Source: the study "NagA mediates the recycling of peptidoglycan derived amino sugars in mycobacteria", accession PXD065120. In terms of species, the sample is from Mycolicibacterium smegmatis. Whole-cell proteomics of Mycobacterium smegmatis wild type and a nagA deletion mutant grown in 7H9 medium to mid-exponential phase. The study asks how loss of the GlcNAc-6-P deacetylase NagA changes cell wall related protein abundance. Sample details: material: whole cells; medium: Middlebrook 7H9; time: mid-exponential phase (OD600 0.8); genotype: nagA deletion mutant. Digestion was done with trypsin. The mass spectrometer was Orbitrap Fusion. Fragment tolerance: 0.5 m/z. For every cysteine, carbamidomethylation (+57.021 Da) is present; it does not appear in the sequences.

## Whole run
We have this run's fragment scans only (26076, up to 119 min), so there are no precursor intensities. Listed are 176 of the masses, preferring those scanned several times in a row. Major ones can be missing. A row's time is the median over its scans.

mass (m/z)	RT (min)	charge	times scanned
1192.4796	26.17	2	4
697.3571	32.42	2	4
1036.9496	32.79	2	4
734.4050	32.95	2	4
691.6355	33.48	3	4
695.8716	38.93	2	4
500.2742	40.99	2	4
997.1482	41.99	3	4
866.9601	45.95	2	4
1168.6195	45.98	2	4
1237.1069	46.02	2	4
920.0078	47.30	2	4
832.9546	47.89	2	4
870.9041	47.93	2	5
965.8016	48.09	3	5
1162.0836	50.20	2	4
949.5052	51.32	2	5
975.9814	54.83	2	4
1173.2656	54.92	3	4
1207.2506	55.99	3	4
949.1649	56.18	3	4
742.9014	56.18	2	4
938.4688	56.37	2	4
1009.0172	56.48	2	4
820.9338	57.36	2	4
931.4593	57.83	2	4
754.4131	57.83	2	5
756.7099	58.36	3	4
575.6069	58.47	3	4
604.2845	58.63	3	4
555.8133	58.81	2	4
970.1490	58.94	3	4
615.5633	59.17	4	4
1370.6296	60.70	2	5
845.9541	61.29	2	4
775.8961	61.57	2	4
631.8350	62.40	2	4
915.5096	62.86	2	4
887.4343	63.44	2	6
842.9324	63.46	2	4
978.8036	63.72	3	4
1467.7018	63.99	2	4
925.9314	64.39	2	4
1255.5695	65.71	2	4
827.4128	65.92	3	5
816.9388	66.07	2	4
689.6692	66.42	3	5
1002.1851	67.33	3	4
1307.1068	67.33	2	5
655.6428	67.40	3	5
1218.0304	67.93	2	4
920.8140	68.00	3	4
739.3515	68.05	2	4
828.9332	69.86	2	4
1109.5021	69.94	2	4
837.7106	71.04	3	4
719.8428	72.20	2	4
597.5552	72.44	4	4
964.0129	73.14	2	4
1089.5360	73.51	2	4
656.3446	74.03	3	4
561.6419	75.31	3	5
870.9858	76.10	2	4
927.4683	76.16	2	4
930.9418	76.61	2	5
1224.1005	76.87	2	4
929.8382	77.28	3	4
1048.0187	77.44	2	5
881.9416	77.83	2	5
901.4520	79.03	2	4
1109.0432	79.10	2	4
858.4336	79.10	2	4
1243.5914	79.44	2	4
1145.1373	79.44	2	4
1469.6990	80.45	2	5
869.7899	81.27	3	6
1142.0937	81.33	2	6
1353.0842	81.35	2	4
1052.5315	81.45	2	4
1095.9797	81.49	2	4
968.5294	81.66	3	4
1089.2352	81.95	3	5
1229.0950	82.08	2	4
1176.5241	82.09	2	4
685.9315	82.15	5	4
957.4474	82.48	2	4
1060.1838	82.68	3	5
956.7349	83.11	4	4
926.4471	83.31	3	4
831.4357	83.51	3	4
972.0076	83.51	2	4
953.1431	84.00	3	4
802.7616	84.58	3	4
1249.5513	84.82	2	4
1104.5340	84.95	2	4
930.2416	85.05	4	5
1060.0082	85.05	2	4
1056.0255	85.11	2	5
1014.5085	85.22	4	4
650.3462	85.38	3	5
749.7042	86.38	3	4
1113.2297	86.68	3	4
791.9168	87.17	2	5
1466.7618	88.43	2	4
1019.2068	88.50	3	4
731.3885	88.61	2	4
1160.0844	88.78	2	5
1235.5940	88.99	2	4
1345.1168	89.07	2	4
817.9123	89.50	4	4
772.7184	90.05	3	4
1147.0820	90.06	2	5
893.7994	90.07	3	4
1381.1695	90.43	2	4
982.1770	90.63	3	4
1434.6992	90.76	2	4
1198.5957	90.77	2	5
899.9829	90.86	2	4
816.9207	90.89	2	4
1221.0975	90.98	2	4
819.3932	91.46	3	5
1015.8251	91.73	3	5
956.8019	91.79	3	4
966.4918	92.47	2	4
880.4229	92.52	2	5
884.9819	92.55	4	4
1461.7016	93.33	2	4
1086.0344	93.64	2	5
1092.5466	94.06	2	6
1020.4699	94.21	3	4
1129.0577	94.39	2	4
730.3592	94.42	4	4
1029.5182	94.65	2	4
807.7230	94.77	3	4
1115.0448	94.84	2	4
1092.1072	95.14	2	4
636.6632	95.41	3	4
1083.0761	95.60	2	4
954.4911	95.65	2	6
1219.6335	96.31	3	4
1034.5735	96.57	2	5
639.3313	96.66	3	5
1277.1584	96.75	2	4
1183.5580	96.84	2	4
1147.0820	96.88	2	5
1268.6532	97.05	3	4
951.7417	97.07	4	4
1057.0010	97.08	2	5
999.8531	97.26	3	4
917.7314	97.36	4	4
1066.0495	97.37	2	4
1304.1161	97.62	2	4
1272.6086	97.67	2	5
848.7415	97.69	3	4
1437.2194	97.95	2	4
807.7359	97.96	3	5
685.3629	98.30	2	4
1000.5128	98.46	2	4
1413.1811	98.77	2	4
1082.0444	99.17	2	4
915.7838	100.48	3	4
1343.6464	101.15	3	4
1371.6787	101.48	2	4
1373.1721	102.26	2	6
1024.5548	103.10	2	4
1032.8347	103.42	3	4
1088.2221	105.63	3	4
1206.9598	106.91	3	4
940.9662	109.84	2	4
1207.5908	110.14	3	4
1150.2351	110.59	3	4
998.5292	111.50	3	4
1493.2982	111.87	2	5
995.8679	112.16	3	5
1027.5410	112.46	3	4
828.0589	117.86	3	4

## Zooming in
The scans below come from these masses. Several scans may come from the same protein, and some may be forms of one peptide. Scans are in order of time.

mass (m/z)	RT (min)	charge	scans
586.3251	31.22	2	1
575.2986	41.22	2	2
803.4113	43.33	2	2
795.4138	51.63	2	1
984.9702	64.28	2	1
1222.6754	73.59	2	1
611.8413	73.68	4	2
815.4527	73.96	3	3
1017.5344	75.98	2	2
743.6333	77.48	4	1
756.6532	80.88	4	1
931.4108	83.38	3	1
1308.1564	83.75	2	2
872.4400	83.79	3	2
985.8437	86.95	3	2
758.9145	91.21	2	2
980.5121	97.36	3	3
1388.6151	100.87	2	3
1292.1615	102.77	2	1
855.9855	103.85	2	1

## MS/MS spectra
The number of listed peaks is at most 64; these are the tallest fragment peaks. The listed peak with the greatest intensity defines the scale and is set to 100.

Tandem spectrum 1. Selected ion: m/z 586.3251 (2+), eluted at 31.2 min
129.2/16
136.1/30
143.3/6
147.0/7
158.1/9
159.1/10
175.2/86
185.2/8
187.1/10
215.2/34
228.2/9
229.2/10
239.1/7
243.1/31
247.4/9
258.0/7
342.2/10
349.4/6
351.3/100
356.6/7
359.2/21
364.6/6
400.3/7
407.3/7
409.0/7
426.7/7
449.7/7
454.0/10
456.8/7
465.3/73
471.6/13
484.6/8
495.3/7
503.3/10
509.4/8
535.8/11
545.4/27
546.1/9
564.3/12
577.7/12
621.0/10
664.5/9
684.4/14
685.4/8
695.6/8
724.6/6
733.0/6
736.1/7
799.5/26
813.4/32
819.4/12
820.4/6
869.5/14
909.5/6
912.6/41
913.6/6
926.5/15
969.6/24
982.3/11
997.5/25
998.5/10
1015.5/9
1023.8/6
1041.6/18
Ion assignments:
- 351.3: y6^2
- 175.2: y1
- 465.3: y8^2
- 215.2: a2
- 813.4: b7
- 243.1: b2
- 545.4: y5
- 997.5: b9
- 359.2: y3
- 1041.6: y9-NH3
- 926.5: b8
- 684.4: b6
- 998.5: b9 M+1
- 229.2: y2-NH3
- 342.2: y3-NH3 or y6-H2O^2
- 158.1: y1-NH3
- 228.2: y2-H2O
- 685.4: b6 M+1
- 909.5: b8-NH3
Top candidate: IEIDRGEIAR
Reliability: confident

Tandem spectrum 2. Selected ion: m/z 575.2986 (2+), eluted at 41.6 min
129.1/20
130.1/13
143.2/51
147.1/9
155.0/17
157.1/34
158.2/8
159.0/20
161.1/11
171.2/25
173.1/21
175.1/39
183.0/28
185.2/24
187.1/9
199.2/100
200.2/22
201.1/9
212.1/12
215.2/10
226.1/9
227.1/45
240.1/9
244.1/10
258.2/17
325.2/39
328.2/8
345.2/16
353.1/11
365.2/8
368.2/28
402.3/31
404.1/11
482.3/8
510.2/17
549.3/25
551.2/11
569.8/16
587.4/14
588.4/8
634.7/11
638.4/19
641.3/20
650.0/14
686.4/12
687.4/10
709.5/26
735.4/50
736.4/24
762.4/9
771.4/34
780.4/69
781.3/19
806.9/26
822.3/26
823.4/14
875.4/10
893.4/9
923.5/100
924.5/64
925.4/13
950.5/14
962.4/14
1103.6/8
Ion assignments:
- 199.2: a2
- 923.5: y9
- 924.5: y9 M+1
- 735.4: y7
- 227.1: b2
- 175.1: y1
- 157.1: y1-H2O
- 368.2: y7^2
- 822.3: y8
- 736.4: y7 M+1
- 638.4: y6
- 823.4: y8 M+1
- 404.1: y4
- 551.2: y5
- 328.2: b3
Top candidate: IITSPSFGGDR
Reliability: confident

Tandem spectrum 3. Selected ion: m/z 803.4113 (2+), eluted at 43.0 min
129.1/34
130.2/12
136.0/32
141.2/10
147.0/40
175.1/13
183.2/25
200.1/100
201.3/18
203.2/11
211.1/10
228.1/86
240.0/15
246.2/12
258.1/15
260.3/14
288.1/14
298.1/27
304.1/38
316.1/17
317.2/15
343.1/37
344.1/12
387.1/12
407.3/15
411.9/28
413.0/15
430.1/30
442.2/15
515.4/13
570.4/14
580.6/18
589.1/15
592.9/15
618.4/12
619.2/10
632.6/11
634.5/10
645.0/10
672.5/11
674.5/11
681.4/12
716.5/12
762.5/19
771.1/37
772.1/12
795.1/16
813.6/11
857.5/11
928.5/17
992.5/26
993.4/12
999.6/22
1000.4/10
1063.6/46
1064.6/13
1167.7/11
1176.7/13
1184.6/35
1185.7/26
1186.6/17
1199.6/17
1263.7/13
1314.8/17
Ion assignments:
- 200.1: a2
- 228.1: b2
- 1063.6: y9
- 147.0: y1
- 343.1: b3
- 129.1: y1-H2O
- 430.1: b4
- 992.5: y8
- 762.5: y6
- 1199.6: b11
- 407.3: y3
- 260.3: y2
- 1263.7: y11
- 1176.7: y10
- 1064.6: y9 M+1
- 993.4: y8 M+1
- 634.5: y5
- 211.1: b2-NH3
Top candidate: NLDSLADDQKVM[Oxidation]LK
Reliability: confident

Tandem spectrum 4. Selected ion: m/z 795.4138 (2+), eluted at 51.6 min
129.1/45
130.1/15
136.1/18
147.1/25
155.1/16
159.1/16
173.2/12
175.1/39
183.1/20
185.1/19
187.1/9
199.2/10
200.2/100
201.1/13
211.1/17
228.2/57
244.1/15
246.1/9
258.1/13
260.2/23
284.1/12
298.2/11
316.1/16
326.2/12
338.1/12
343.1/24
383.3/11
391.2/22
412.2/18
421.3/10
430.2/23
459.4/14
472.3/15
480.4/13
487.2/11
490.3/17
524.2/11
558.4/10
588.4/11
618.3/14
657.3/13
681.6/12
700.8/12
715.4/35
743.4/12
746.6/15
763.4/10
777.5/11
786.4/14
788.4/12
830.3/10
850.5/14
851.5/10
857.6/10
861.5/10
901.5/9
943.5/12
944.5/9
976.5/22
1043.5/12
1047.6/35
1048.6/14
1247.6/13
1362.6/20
Compared with scan 3, this peptide measures about 15.99 Da lighter. Recurring here: that scan's b2, b3, b4, y1 and y2. Moved by the same mass: that scan's y3 to 391.2, y5 to 618.3, y6 to 746.6, y8 to 976.5, y9 to 1047.6.
Ion assignments:
- 200.2: a2
- 228.2: b2
- 129.1: y1-H2O
- 1047.6: y9
- 147.1: y1
- 343.1: b3
- 430.2: b4
- 260.2: y2
- 976.5: y8
- 391.2: y3
- 1362.6: y12
- 412.2: b4-H2O
- 490.3: y4
- 211.1: b2-NH3
- 472.3: y4-H2O
- 746.6: y6
- 618.3: y5
- 1048.6: y9 M+1
- 786.4: precursor-H2O^2
- 1247.6: y11
- 326.2: b3-NH3
- 861.5: y7
Top candidate: NLDSLADDQKVMLK
Reliability: confident

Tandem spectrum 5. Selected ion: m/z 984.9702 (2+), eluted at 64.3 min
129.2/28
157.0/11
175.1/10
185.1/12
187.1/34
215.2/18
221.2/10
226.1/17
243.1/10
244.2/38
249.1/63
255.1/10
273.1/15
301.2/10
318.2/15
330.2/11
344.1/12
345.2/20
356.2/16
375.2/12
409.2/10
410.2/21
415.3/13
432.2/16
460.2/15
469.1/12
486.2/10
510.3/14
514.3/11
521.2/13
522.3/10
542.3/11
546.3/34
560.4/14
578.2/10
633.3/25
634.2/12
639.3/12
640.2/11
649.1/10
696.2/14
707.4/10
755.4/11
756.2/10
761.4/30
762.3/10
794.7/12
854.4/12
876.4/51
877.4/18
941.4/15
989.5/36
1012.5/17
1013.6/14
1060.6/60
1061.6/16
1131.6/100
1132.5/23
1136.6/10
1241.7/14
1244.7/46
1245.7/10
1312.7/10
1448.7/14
Ion assignments:
- 1131.6: y12
- 249.1: b2
- 1060.6: y11
- 876.4: y9
- 1244.7: y13
- 244.2: y2
- 989.5: y10
- 546.3: y6
- 761.4: y8
- 129.2: y1-H2O
- 633.3: y7
- 1132.5: y12 M+1
- 345.2: y3
- 877.4: y9 M+1
- 226.1: y2-H2O
- 1061.6: y11 M+1
- 432.2: y4
- 318.2: b3-H2O
- 1448.7: y15
- 415.3: y4-NH3
- 521.2: b5
- 375.2: b4-H2O
- 634.2: y7 M+1
- 578.2: b6
- 1245.7: y13 M+1
- 221.2: a2
- 762.3: y8 M+1
- 707.4: b7-H2O
Top candidate: M[Oxidation]TSGQGFIAALDQSGGSTPK
Reliability: confident

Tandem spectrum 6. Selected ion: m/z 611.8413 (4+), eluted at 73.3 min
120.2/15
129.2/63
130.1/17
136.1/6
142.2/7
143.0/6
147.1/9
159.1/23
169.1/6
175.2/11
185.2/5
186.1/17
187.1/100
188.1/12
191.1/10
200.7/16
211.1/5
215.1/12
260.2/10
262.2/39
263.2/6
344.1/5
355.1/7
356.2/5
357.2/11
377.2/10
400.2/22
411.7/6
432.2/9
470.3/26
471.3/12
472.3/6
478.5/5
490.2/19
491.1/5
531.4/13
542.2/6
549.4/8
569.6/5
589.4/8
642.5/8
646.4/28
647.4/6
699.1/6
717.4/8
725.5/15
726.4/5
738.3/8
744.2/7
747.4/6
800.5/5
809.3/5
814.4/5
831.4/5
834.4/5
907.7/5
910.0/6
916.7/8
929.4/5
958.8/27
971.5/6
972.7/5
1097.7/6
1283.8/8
Ion assignments:
- 187.1: a2
- 129.2: y1-H2O
- 958.8: y17^2
- 470.3: y4
- 159.1: imm W
- 725.5: y7
- 215.1: b2
- 357.2: b7^2
- 260.2: y2
- 147.1: y1
- 1283.8: y11
- 549.4: y10^2
- 642.5: y11^2
- 136.1: imm Y
- 1097.7: y10
- 910.0: y16^2
- 699.1: y12^2
- 726.4: y7 M+1
- 344.1: b3
- 831.4: y14^2
Top candidate: TIEGKPSATYLWEDKGVVPLLK
Reliability: confident

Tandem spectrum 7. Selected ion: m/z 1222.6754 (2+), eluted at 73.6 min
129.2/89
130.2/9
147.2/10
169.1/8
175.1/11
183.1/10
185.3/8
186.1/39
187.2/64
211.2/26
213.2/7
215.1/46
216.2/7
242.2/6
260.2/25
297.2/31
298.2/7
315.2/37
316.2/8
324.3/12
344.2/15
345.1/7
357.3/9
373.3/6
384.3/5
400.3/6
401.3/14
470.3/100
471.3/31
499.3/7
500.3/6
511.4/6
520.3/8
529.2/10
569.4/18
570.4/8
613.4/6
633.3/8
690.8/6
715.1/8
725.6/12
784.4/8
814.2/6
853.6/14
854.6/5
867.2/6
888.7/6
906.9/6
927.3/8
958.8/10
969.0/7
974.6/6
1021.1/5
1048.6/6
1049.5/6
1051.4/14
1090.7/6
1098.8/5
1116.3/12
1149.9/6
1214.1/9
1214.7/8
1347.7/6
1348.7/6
The same neutral mass as scan 6, at another charge and at about the same time. Shared peaks include scan 6's b2, b3, y1, y2, y4, y7 and y17^2.
Ion assignments:
- 470.3: y4
- 129.2: y1-H2O
- 187.2: a2
- 215.1: b2
- 471.3: y4 M+1
- 260.2: y2
- 569.4: y5
- 344.2: b3
- 853.6: y8
- 1051.4: y19^2
- 401.3: b4
- 725.6: y7
- 958.8: y17^2
- 529.2: b5
- 147.2: y1
- 633.3: y11-H2O^2
- 570.4: y5 M+1
- 784.4: b8
- 242.2: y2-H2O
- 1048.6: b10
- 1347.7: b12
- 1348.7: b12 M+1
- 511.4: b5-H2O
- 854.6: y8 M+1
Top candidate: TIEGKPSATYLWEDKGVVPLLK
Reliability: confident

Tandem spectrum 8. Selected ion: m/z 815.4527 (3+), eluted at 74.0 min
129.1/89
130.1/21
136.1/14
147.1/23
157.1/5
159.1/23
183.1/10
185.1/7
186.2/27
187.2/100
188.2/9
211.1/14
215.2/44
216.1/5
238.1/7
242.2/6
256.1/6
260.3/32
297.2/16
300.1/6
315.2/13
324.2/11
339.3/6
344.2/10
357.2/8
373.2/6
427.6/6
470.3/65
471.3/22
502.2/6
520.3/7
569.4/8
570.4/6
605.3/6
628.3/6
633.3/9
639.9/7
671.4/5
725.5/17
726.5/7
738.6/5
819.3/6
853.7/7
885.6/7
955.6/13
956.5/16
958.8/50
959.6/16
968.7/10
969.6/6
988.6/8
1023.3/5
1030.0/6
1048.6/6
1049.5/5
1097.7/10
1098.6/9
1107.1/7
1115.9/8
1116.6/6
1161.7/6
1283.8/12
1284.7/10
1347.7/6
The same neutral mass as scan 7, at another charge and at about the same time. The peaks in common include that scan's b12, y1, y2, y4, y5, y7, y8 and y17^2.
Ion assignments:
- 187.2: a2
- 129.1: y1-H2O
- 470.3: y4
- 958.8: y17^2
- 215.2: b2
- 260.3: y2
- 159.1: imm W
- 147.1: y1
- 471.3: y4 M+1
- 725.5: y7
- 136.1: imm Y
- 1283.8: y11
- 344.2: b3
- 1284.7: y11 M+1
- 1097.7: y10
- 968.7: y9
- 1115.9: y20^2
- 569.4: y5
- 357.2: b7^2
- 885.6: b9
- 853.7: y8
- 726.5: y7 M+1
- 242.2: y2-H2O
- 969.6: y9 M+1
- 427.6: y8^2
- 1161.7: b11
- 1347.7: b12
- 1048.6: b10
Top candidate: TIEGKPSATYLWEDKGVVPLLK
Reliability: confident

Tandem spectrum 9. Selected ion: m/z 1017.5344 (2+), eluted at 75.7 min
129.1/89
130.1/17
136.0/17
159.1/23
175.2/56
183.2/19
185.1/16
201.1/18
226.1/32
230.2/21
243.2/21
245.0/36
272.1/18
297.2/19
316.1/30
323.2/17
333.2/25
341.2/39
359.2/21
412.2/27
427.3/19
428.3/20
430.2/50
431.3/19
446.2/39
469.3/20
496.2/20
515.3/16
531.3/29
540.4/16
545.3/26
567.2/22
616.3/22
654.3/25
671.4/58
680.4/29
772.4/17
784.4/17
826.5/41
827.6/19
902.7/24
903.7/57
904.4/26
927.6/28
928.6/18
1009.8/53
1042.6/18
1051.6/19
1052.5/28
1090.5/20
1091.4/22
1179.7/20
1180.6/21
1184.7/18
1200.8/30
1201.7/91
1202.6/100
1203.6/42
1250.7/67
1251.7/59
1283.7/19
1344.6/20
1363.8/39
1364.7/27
Ion assignments:
- 1250.7: y12
- 1251.7: y12 M+1
- 671.4: b6
- 175.2: y1
- 430.2: b4
- 1363.8: y13
- 245.0: b2
- 316.1: b3
- 680.4: y6
- 1364.7: y13 M+1
- 412.2: b4-H2O
- 654.3: b6-NH3
- 567.2: y5
- 1180.6: b11-H2O
- 496.2: y4
- 469.3: y9^2
- 1179.7: y11
- 1051.6: y10
- 431.3: b4 M+1
- 784.4: b7
- 540.4: b5-H2O
Top candidate: DEANKLLAQNTGVIASFSR
Reliability: confident

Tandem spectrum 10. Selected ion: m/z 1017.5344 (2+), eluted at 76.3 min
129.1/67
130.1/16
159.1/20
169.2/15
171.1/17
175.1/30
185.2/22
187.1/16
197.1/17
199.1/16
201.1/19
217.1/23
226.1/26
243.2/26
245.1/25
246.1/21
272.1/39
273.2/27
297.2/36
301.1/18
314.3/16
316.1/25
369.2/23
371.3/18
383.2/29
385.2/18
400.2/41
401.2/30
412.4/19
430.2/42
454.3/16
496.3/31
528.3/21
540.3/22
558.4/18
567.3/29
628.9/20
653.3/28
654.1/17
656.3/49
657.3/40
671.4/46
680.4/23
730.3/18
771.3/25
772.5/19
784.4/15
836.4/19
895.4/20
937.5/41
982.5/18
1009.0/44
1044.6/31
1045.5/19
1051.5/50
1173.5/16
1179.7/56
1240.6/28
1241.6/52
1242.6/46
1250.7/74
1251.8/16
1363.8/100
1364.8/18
Same precursor as scan 9. The peaks in common include scan 9's y1, y4, y5, y6, y10, y11, y12 and y13.
Ion assignments:
- 1363.8: y13
- 1250.7: y12
- 1179.7: y11
- 1051.5: y10
- 671.4: b6
- 430.2: b4
- 937.5: y9
- 496.3: y4
- 175.1: y1
- 567.3: y5
- 653.3: b6-H2O
- 245.1: b2
- 316.1: b3
- 680.4: y6
- 217.1: a2
- 540.3: b5-H2O
- 836.4: y8
- 1364.8: y13 M+1
- 1251.8: y12 M+1
- 784.4: b7
Top candidate: DEANKLLAQNTGVIASFSR
Reliability: confident

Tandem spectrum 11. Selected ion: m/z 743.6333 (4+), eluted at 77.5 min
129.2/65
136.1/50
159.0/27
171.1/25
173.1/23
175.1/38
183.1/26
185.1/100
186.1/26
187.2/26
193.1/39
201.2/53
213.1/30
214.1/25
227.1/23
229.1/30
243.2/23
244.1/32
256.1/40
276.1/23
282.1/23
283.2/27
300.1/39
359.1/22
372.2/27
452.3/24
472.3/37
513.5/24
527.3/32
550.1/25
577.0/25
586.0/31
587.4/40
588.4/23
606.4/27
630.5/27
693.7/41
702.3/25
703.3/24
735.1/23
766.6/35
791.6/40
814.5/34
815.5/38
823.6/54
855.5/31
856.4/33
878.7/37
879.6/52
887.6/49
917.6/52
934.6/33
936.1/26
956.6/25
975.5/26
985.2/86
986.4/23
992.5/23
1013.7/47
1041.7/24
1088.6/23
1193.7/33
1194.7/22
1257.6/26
Ion assignments:
- 823.6: y14^2
- 201.2: a2
- 887.6: y15^2
- 1013.7: y9
- 587.4: y5
- 815.5: y7
- 175.1: y1
- 472.3: y4
- 856.4: b8
- 527.3: b5
- 229.1: b2
- 1257.6: y11
- 702.3: y6
- 956.6: y17-H2O^2
Top candidate: IDKGLAEEADGVQLM[Oxidation]KPM[Oxidation]PTLDDLLAR
Reliability: confident

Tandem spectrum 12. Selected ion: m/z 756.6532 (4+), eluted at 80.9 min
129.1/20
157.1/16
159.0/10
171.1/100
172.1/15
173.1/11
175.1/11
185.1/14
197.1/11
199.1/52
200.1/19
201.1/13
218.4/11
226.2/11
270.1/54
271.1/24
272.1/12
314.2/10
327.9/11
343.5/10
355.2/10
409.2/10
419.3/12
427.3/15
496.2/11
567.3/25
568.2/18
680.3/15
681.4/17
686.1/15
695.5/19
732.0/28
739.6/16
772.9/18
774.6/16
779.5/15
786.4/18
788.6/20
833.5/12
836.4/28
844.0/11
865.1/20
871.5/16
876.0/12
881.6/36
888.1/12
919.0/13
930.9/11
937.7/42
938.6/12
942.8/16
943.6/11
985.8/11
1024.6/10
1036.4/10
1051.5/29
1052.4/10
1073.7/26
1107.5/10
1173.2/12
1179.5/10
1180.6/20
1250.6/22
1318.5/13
Relative to scan 9, this peptide measures about 989.53 Da heavier. The peaks in common include that scan's y1, y4, y5, y6, y10, y11 and y12.
Ion assignments:
- 171.1: a2
- 270.1: b3
- 199.1: b2
- 937.7: y9
- 881.6: y25^3
- 1051.5: y10
- 836.4: y8
- 567.3: y5
- 1250.6: y12
- 157.1: y1-H2O
- 774.6: b15^2
- 680.3: y6
- 779.5: y7
- 938.6: y9 M+1
- 175.1: y1
- 496.2: y4
- 1179.5: y11
- 1052.4: y10 M+1
- 409.2: y3
Top candidate: VVALSGGYSRDEANKLLAQNTGVIASFSR
Reliability: confident

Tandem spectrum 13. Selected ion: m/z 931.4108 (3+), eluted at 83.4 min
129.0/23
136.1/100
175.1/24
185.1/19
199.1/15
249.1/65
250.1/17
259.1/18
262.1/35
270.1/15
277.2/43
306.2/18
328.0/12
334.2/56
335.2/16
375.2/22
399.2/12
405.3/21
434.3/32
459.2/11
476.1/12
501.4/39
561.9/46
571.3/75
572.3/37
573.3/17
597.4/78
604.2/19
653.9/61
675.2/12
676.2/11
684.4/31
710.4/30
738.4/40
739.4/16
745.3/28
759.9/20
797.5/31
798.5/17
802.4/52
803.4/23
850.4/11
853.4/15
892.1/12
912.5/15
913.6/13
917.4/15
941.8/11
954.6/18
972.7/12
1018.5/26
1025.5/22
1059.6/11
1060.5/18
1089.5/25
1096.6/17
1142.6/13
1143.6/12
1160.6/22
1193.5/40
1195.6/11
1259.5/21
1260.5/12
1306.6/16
Ion assignments:
- 136.1: imm Y
- 571.3: y4
- 249.1: a2
- 334.2: b3
- 277.2: b2
- 572.3: y4 M+1
- 434.3: y3
- 684.4: y5
- 797.5: y6
- 175.1: y1
- 405.3: a4
- 306.2: y2
- 259.1: b2-H2O
- 798.5: y6 M+1
- 912.5: y7
- 972.7: y15^2
- 1195.6: b11-H2O
- 1059.6: y8
Top candidate: LYGVEESAYSNEDEM[Oxidation]FDLIHQMR
Reliability: confident

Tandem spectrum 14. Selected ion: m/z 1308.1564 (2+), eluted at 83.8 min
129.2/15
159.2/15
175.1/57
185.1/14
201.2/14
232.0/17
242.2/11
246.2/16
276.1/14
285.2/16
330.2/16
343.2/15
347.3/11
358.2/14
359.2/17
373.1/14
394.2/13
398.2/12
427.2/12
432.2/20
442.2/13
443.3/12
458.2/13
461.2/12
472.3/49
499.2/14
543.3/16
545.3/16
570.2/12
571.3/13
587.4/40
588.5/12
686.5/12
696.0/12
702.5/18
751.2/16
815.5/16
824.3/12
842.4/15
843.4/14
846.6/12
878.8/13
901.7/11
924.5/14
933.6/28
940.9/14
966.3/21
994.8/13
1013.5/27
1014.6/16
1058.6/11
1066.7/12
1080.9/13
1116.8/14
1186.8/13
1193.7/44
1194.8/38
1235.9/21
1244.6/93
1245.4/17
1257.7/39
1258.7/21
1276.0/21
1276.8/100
Compared with scan 11, the neutral mass is about 356.21 Da lighter. Shared peaks include that scan's y1, y4, y5, y6, y7, y9 and y11.
Ion assignments:
- 175.1: y1
- 472.3: y4
- 587.4: y5
- 1257.7: y11
- 1013.5: y9
- 1258.7: y11 M+1
- 702.5: y6
- 359.2: y3
- 246.2: y2
- 815.5: y7
- 1014.6: y9 M+1
- 543.3: a6
- 842.4: b9
- 343.2: a4
- 571.3: b6
- 588.5: y5 M+1
- 824.3: b9-H2O
- 242.2: b3
- 1058.6: y19^2
Top candidate: GLAEEADGVQLM[Oxidation]KPM[Oxidation]PTLDDLLAR
Reliability: confident

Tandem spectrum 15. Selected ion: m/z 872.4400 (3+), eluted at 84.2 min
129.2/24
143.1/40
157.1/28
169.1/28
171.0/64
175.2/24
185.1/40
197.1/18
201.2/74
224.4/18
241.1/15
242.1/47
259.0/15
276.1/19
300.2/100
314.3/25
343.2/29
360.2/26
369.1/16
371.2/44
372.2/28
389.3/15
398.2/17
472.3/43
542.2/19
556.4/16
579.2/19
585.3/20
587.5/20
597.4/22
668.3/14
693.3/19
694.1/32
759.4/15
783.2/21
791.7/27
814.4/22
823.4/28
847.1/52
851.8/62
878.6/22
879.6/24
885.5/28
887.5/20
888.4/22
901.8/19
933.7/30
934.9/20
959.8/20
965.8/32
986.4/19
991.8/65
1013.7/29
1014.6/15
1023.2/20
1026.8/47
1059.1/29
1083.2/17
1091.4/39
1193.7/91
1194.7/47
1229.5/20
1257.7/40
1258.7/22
The same neutral mass as scan 14, at another charge and at about the same time. Recurring here: that scan's b3, y1, y4 and y11.
Ion assignments:
- 171.0: b2
- 242.1: b3
- 371.2: b4
- 472.3: y4
- 143.1: a2
- 1257.7: y11
- 965.8: y17^2
- 157.1: y1-H2O
- 823.4: y14^2
- 175.2: y1
- 878.6: y15-H2O^2
- 1258.7: y11 M+1
- 814.4: a9 or y14-H2O^2
- 887.5: y15^2
- 1023.2: y18^2
- 693.3: y12^2
- 668.3: b7-H2O
Top candidate: GLAEEADGVQLM[Oxidation]KPM[Oxidation]PTLDDLLAR
Reliability: confident

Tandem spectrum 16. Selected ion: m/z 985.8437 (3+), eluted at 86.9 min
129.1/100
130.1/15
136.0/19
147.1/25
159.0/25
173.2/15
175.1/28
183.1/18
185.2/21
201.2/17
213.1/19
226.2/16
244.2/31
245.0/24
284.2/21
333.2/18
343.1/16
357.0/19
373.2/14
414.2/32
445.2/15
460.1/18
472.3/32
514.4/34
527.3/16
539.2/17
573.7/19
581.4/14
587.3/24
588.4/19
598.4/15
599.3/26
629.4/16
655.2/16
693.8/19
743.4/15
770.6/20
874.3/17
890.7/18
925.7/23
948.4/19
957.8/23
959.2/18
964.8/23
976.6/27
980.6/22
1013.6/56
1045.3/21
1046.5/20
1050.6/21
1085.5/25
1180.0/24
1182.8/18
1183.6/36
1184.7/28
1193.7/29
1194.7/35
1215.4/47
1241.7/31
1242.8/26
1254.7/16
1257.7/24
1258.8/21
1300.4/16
Relative to scan 11, the neutral mass is about 15.99 Da lighter. Shared peaks include scan 11's b5, y1, y4, y5, y9 and y11.
Ion assignments:
- 1013.6: y9
- 1215.4: y22^2
- 414.2: b4
- 472.3: y4
- 175.1: y1
- 1257.7: y11
- 587.3: y5
- 957.8: y17^2
- 1258.8: y11 M+1
- 1050.6: y19^2
- 948.4: y26^3 or y17-H2O^2
- 201.2: a2
- 629.4: y11^2
- 527.3: b5
- 1300.4: y24^2
- 598.4: b6
Top candidate: IDKGLAEEADGVQLMKPM[Oxidation]PTLDDLLAR
Reliability: leaning
Close rivals: IDKGLAEEADGVQLM[Oxidation]KPMPTLDDLLAR - doubtful
The site of the modification is ambiguous.

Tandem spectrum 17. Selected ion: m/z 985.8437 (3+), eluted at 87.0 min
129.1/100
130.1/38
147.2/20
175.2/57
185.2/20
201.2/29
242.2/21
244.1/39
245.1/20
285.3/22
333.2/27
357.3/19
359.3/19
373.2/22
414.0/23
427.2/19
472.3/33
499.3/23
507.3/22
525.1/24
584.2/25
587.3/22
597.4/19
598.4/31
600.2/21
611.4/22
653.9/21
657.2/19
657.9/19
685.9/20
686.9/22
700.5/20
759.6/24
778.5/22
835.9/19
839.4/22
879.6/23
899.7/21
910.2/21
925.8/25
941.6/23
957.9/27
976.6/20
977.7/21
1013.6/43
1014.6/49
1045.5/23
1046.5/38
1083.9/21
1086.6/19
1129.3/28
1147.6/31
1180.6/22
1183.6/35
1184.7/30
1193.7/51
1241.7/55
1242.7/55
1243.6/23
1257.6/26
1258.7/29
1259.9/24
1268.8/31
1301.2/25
Against scan 11, the neutral mass is about 15.99 Da lighter. Shared peaks include that scan's y1, y4, y5 and y9. Shifted by that mass, divided by the ion's charge: scan 11's y11 to 1241.7, y15^2 to 879.6.
Ion assignments:
- 175.2: y1
- 1242.7: b23^2
- 1241.7: y11
- 1013.6: y9
- 472.3: y4
- 598.4: b6
- 201.2: a2
- 957.9: y17^2
- 879.6: y15^2
- 587.3: y5
- 839.4: b8-NH3
- 1180.6: b12-H2O
- 357.3: b3
- 359.3: y3
Top candidate: IDKGLAEEADGVQLM[Oxidation]KPMPTLDDLLAR
Reliability: fairly confident
Close rivals: IDKGLAEEADGVQLMKPM[Oxidation]PTLDDLLAR - doubtful
The site of the modification is ambiguous.

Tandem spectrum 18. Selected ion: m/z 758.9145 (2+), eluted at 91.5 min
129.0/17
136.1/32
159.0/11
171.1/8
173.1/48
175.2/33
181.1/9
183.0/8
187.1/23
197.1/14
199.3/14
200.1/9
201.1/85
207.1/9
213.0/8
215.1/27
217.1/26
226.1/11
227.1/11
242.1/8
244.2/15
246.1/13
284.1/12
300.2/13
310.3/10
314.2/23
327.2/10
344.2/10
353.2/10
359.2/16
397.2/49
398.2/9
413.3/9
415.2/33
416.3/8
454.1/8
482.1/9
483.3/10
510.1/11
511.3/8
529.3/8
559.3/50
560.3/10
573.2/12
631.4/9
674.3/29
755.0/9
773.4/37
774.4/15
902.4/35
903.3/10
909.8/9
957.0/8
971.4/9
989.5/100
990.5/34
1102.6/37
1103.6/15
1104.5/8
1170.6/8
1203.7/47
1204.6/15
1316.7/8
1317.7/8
Ion assignments:
- 989.5: y9
- 201.1: b2
- 559.3: y5
- 397.2: b4-H2O
- 173.1: a2
- 1203.7: y11
- 1102.6: y10
- 773.4: y7
- 902.4: y8
- 990.5: y9 M+1
- 415.2: b4
- 175.2: y1
- 674.3: y6
- 314.2: b3
- 359.2: y3
- 1103.6: y10 M+1
- 774.4: y7 M+1
- 1204.6: y11 M+1
- 246.1: y2
- 903.3: y8 M+1
- 560.3: y5 M+1
- 398.2: b4-H2O M+1
- 1317.7: y12 M+1
- 416.3: b4 M+1
- 183.0: b2-H2O
- 1316.7: y12
Top candidate: SLLTLSEVDAELAR
Reliability: confident

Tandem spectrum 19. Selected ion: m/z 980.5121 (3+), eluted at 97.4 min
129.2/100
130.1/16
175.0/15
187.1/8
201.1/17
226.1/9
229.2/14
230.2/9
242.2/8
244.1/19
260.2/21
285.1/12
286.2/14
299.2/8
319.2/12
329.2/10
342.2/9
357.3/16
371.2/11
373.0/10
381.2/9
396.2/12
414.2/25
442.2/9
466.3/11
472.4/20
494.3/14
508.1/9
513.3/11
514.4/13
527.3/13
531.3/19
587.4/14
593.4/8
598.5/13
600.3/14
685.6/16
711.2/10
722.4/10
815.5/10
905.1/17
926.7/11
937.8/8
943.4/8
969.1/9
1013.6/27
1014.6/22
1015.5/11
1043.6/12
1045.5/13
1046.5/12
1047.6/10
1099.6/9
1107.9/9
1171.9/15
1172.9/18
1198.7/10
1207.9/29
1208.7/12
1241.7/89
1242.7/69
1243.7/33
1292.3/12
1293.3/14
Against scan 17, this peptide measures about 15.99 Da lighter. Recurring here: scan 17's b3, b6, y1, y4, y5, y9 and y11.
Ion assignments:
- 1241.7: y11
- 1242.7: y11 M+1
- 1013.6: y9
- 414.2: b4
- 472.4: y4
- 201.1: a2
- 357.3: b3
- 685.6: y12^2
- 1171.9: y21^2
- 175.0: y1
- 229.2: b2 or y2-NH3
- 587.4: y5
- 598.5: b6
- 527.3: b5
- 1292.3: y24^2
- 329.2: a3
- 1198.7: b12
- 815.5: y7
- 1099.6: b11
Top candidate: IDKGLAEEADGVQLMKPMPTLDDLLAR
Reliability: confident

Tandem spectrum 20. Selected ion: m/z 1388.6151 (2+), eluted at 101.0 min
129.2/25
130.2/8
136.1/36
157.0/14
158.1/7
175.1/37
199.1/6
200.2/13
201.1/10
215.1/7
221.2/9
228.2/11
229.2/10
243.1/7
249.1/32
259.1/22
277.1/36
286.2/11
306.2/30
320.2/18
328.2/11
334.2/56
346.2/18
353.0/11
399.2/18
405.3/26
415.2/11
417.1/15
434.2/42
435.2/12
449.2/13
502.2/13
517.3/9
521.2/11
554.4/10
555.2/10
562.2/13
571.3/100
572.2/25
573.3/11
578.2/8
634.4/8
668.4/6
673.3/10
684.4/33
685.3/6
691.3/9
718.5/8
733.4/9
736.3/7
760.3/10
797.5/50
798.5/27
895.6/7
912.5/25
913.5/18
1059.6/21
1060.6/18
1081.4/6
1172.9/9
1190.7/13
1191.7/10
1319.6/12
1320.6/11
Relative to scan 13, this peptide measures about 15.99 Da lighter. The peaks in common include that scan's b3, y1, y3, y4, y5, y6, y7 and y8.
Ion assignments:
- 571.3: y4
- 334.2: b3
- 797.5: y6
- 434.2: y3
- 175.1: y1
- 277.1: b2
- 136.1: imm Y
- 684.4: y5
- 249.1: a2
- 306.2: y2 or a3
- 798.5: y6 M+1
- 405.3: a4
- 572.2: y4 M+1
- 912.5: y7
- 1059.6: y8
- 913.5: y7 M+1
- 1190.7: y9
- 562.2: b5
- 435.2: y3 M+1
- 1319.6: y10
- 415.2: b4-H2O
- 1320.6: y10 M+1
- 760.3: b7-H2O
- 554.4: y4-NH3
- 1191.7: y9 M+1
- 673.3: b6-H2O
- 691.3: b6
- 895.6: y7-NH3
- 685.3: y5 M+1
- 1081.4: b10-H2O
Top candidate: LYGVEESAYSNEDEMFDLIHQMR
Reliability: confident

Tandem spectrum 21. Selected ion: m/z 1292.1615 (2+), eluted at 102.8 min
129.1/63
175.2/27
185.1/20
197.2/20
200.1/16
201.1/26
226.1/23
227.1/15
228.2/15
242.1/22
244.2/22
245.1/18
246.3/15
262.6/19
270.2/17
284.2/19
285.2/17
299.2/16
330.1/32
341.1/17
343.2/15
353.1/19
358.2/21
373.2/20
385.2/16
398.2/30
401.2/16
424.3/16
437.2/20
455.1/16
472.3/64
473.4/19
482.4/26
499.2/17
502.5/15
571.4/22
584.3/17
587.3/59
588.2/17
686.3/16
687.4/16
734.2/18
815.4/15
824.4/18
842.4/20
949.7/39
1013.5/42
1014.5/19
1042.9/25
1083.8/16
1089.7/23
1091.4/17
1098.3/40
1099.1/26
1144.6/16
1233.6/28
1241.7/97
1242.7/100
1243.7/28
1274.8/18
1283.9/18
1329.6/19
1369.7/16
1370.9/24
Compared with scan 15, this peptide measures about 31.99 Da lighter. Recurring here: scan 15's b3, y1 and y4. Moved by the same mass, divided by the ion's charge: scan 15's y17^2 to 949.7.
Ion assignments:
- 1241.7: y11
- 472.3: y4
- 587.3: y5
- 1013.5: y9
- 1098.3: y20-H2O^2
- 949.7: y17^2
- 175.2: y1
- 571.4: b6
- 242.1: b3
- 842.4: b9
- 473.4: y4 M+1
- 1014.5: y9 M+1
- 824.4: b9-H2O
- 341.1: y3-H2O
- 588.2: y5 M+1
- 1144.6: y10
- 686.3: b7
- 1369.7: y12
- 228.2: y2-H2O
- 343.2: a4
- 815.4: y7
Top candidate: GLAEEADGVQLMKPMPTLDDLLAR
Reliability: confident

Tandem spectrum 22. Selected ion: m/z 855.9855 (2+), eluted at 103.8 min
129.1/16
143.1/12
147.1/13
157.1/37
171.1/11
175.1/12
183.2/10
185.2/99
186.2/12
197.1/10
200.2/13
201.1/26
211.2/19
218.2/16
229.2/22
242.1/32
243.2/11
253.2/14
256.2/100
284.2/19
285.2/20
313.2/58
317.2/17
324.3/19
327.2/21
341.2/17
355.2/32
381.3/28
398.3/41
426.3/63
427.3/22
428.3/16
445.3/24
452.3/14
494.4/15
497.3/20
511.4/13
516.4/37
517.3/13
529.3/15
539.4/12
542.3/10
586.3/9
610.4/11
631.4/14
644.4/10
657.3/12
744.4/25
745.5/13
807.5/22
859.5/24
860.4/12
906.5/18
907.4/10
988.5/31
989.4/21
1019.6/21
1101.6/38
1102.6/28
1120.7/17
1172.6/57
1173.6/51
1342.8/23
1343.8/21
Ion assignments:
- 256.2: b3
- 185.2: b2
- 426.3: b5
- 1172.6: y11
- 1173.6: y11 M+1
- 398.3: a5
- 1101.6: y10
- 157.1: a2
- 516.4: y5
- 988.5: y9
- 1102.6: y10 M+1
- 201.1: y2-NH3
- 744.4: y7
- 445.3: y4
- 859.5: y8
- 1342.8: y13
- 1343.8: y13 M+1
- 989.4: y9 M+1
- 341.2: a4
- 317.2: y3
- 129.1: y1-H2O
- 218.2: y2
- 631.4: y6
- 200.2: y2-H2O
- 745.5: y7 M+1
- 511.4: a6
- 517.3: y5 M+1
- 147.1: y1
- 539.4: b6
- 860.4: y8 M+1
- 610.4: b7
Top candidate: LAALGIALEDLDAQVAK
Reliability: confident

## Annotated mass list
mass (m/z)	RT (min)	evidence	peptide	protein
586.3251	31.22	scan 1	IEIDRGEIAR	Uncharacterized protein (A0R095)
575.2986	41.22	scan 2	IITSPSFGGDR	Fructose-bisphosphate aldolase class 1 (A0QY23)
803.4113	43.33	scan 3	NLDSLADDQKVM[Oxidation]LK	Fructose-bisphosphate aldolase class 1 (A0QY23)
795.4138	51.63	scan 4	NLDSLADDQKVMLK	Fructose-bisphosphate aldolase class 1 (A0QY23)
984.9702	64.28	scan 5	M[Oxidation]TSGQGFIAALDQSGGSTPK	Fructose-bisphosphate aldolase class 1 (A0QY23)
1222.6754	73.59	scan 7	TIEGKPSATYLWEDKGVVPLLK	Fructose-bisphosphate aldolase class 1 (A0QY23)
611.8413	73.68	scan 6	TIEGKPSATYLWEDKGVVPLLK	Fructose-bisphosphate aldolase class 1 (A0QY23)
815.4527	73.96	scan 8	TIEGKPSATYLWEDKGVVPLLK	Fructose-bisphosphate aldolase class 1 (A0QY23)
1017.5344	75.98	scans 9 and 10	DEANKLLAQNTGVIASFSR	Fructose-bisphosphate aldolase class 1 (A0QY23)
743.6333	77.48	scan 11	IDKGLAEEADGVQLM[Oxidation]KPM[Oxidation]PTLDDLLAR	Fructose-bisphosphate aldolase class 1 (A0QY23)
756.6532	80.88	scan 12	VVALSGGYSRDEANKLLAQNTGVIASFSR	Fructose-bisphosphate aldolase class 1 (A0QY23)
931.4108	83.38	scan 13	LYGVEESAYSNEDEM[Oxidation]FDLIHQMR	Fructose-bisphosphate aldolase class 1 (A0QY23)
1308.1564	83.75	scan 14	GLAEEADGVQLM[Oxidation]KPM[Oxidation]PTLDDLLAR	Fructose-bisphosphate aldolase class 1 (A0QY23)
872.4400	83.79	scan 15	GLAEEADGVQLM[Oxidation]KPM[Oxidation]PTLDDLLAR	Fructose-bisphosphate aldolase class 1 (A0QY23)
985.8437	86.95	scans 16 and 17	IDKGLAEEADGVQLM[Oxidation]KPMPTLDDLLAR (site uncertain)	Fructose-bisphosphate aldolase class 1 (A0QY23)
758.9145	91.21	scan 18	SLLTLSEVDAELAR	Uncharacterized protein (A0R095)
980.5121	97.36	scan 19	IDKGLAEEADGVQLMKPMPTLDDLLAR	Fructose-bisphosphate aldolase class 1 (A0QY23)
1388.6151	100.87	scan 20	LYGVEESAYSNEDEMFDLIHQMR	Fructose-bisphosphate aldolase class 1 (A0QY23)
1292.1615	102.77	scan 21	GLAEEADGVQLMKPMPTLDDLLAR	Fructose-bisphosphate aldolase class 1 (A0QY23)
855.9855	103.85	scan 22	LAALGIALEDLDAQVAK	Uncharacterized protein (A0R095)

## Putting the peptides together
- Scans 1, 18 and 22: 3 peptides of Uncharacterized protein (MSMEG_4306, A0R095). These scans cover residues 10-23, 51-67 and 209-218 of its 242 residues.
- Scans 2, 3, 4, 5, 6, 7, 8, 9, 10, 11, 12, 13, 14, 15, 16, 17, 19, 20 and 21: 9 peptides of Fructose-bisphosphate aldolase class 1 (MSMEG_3507, A0QY23). These scans cover residues 10-29, 33-55, 58-68, 82-130, 201-214 and 236-264 of its 297 residues.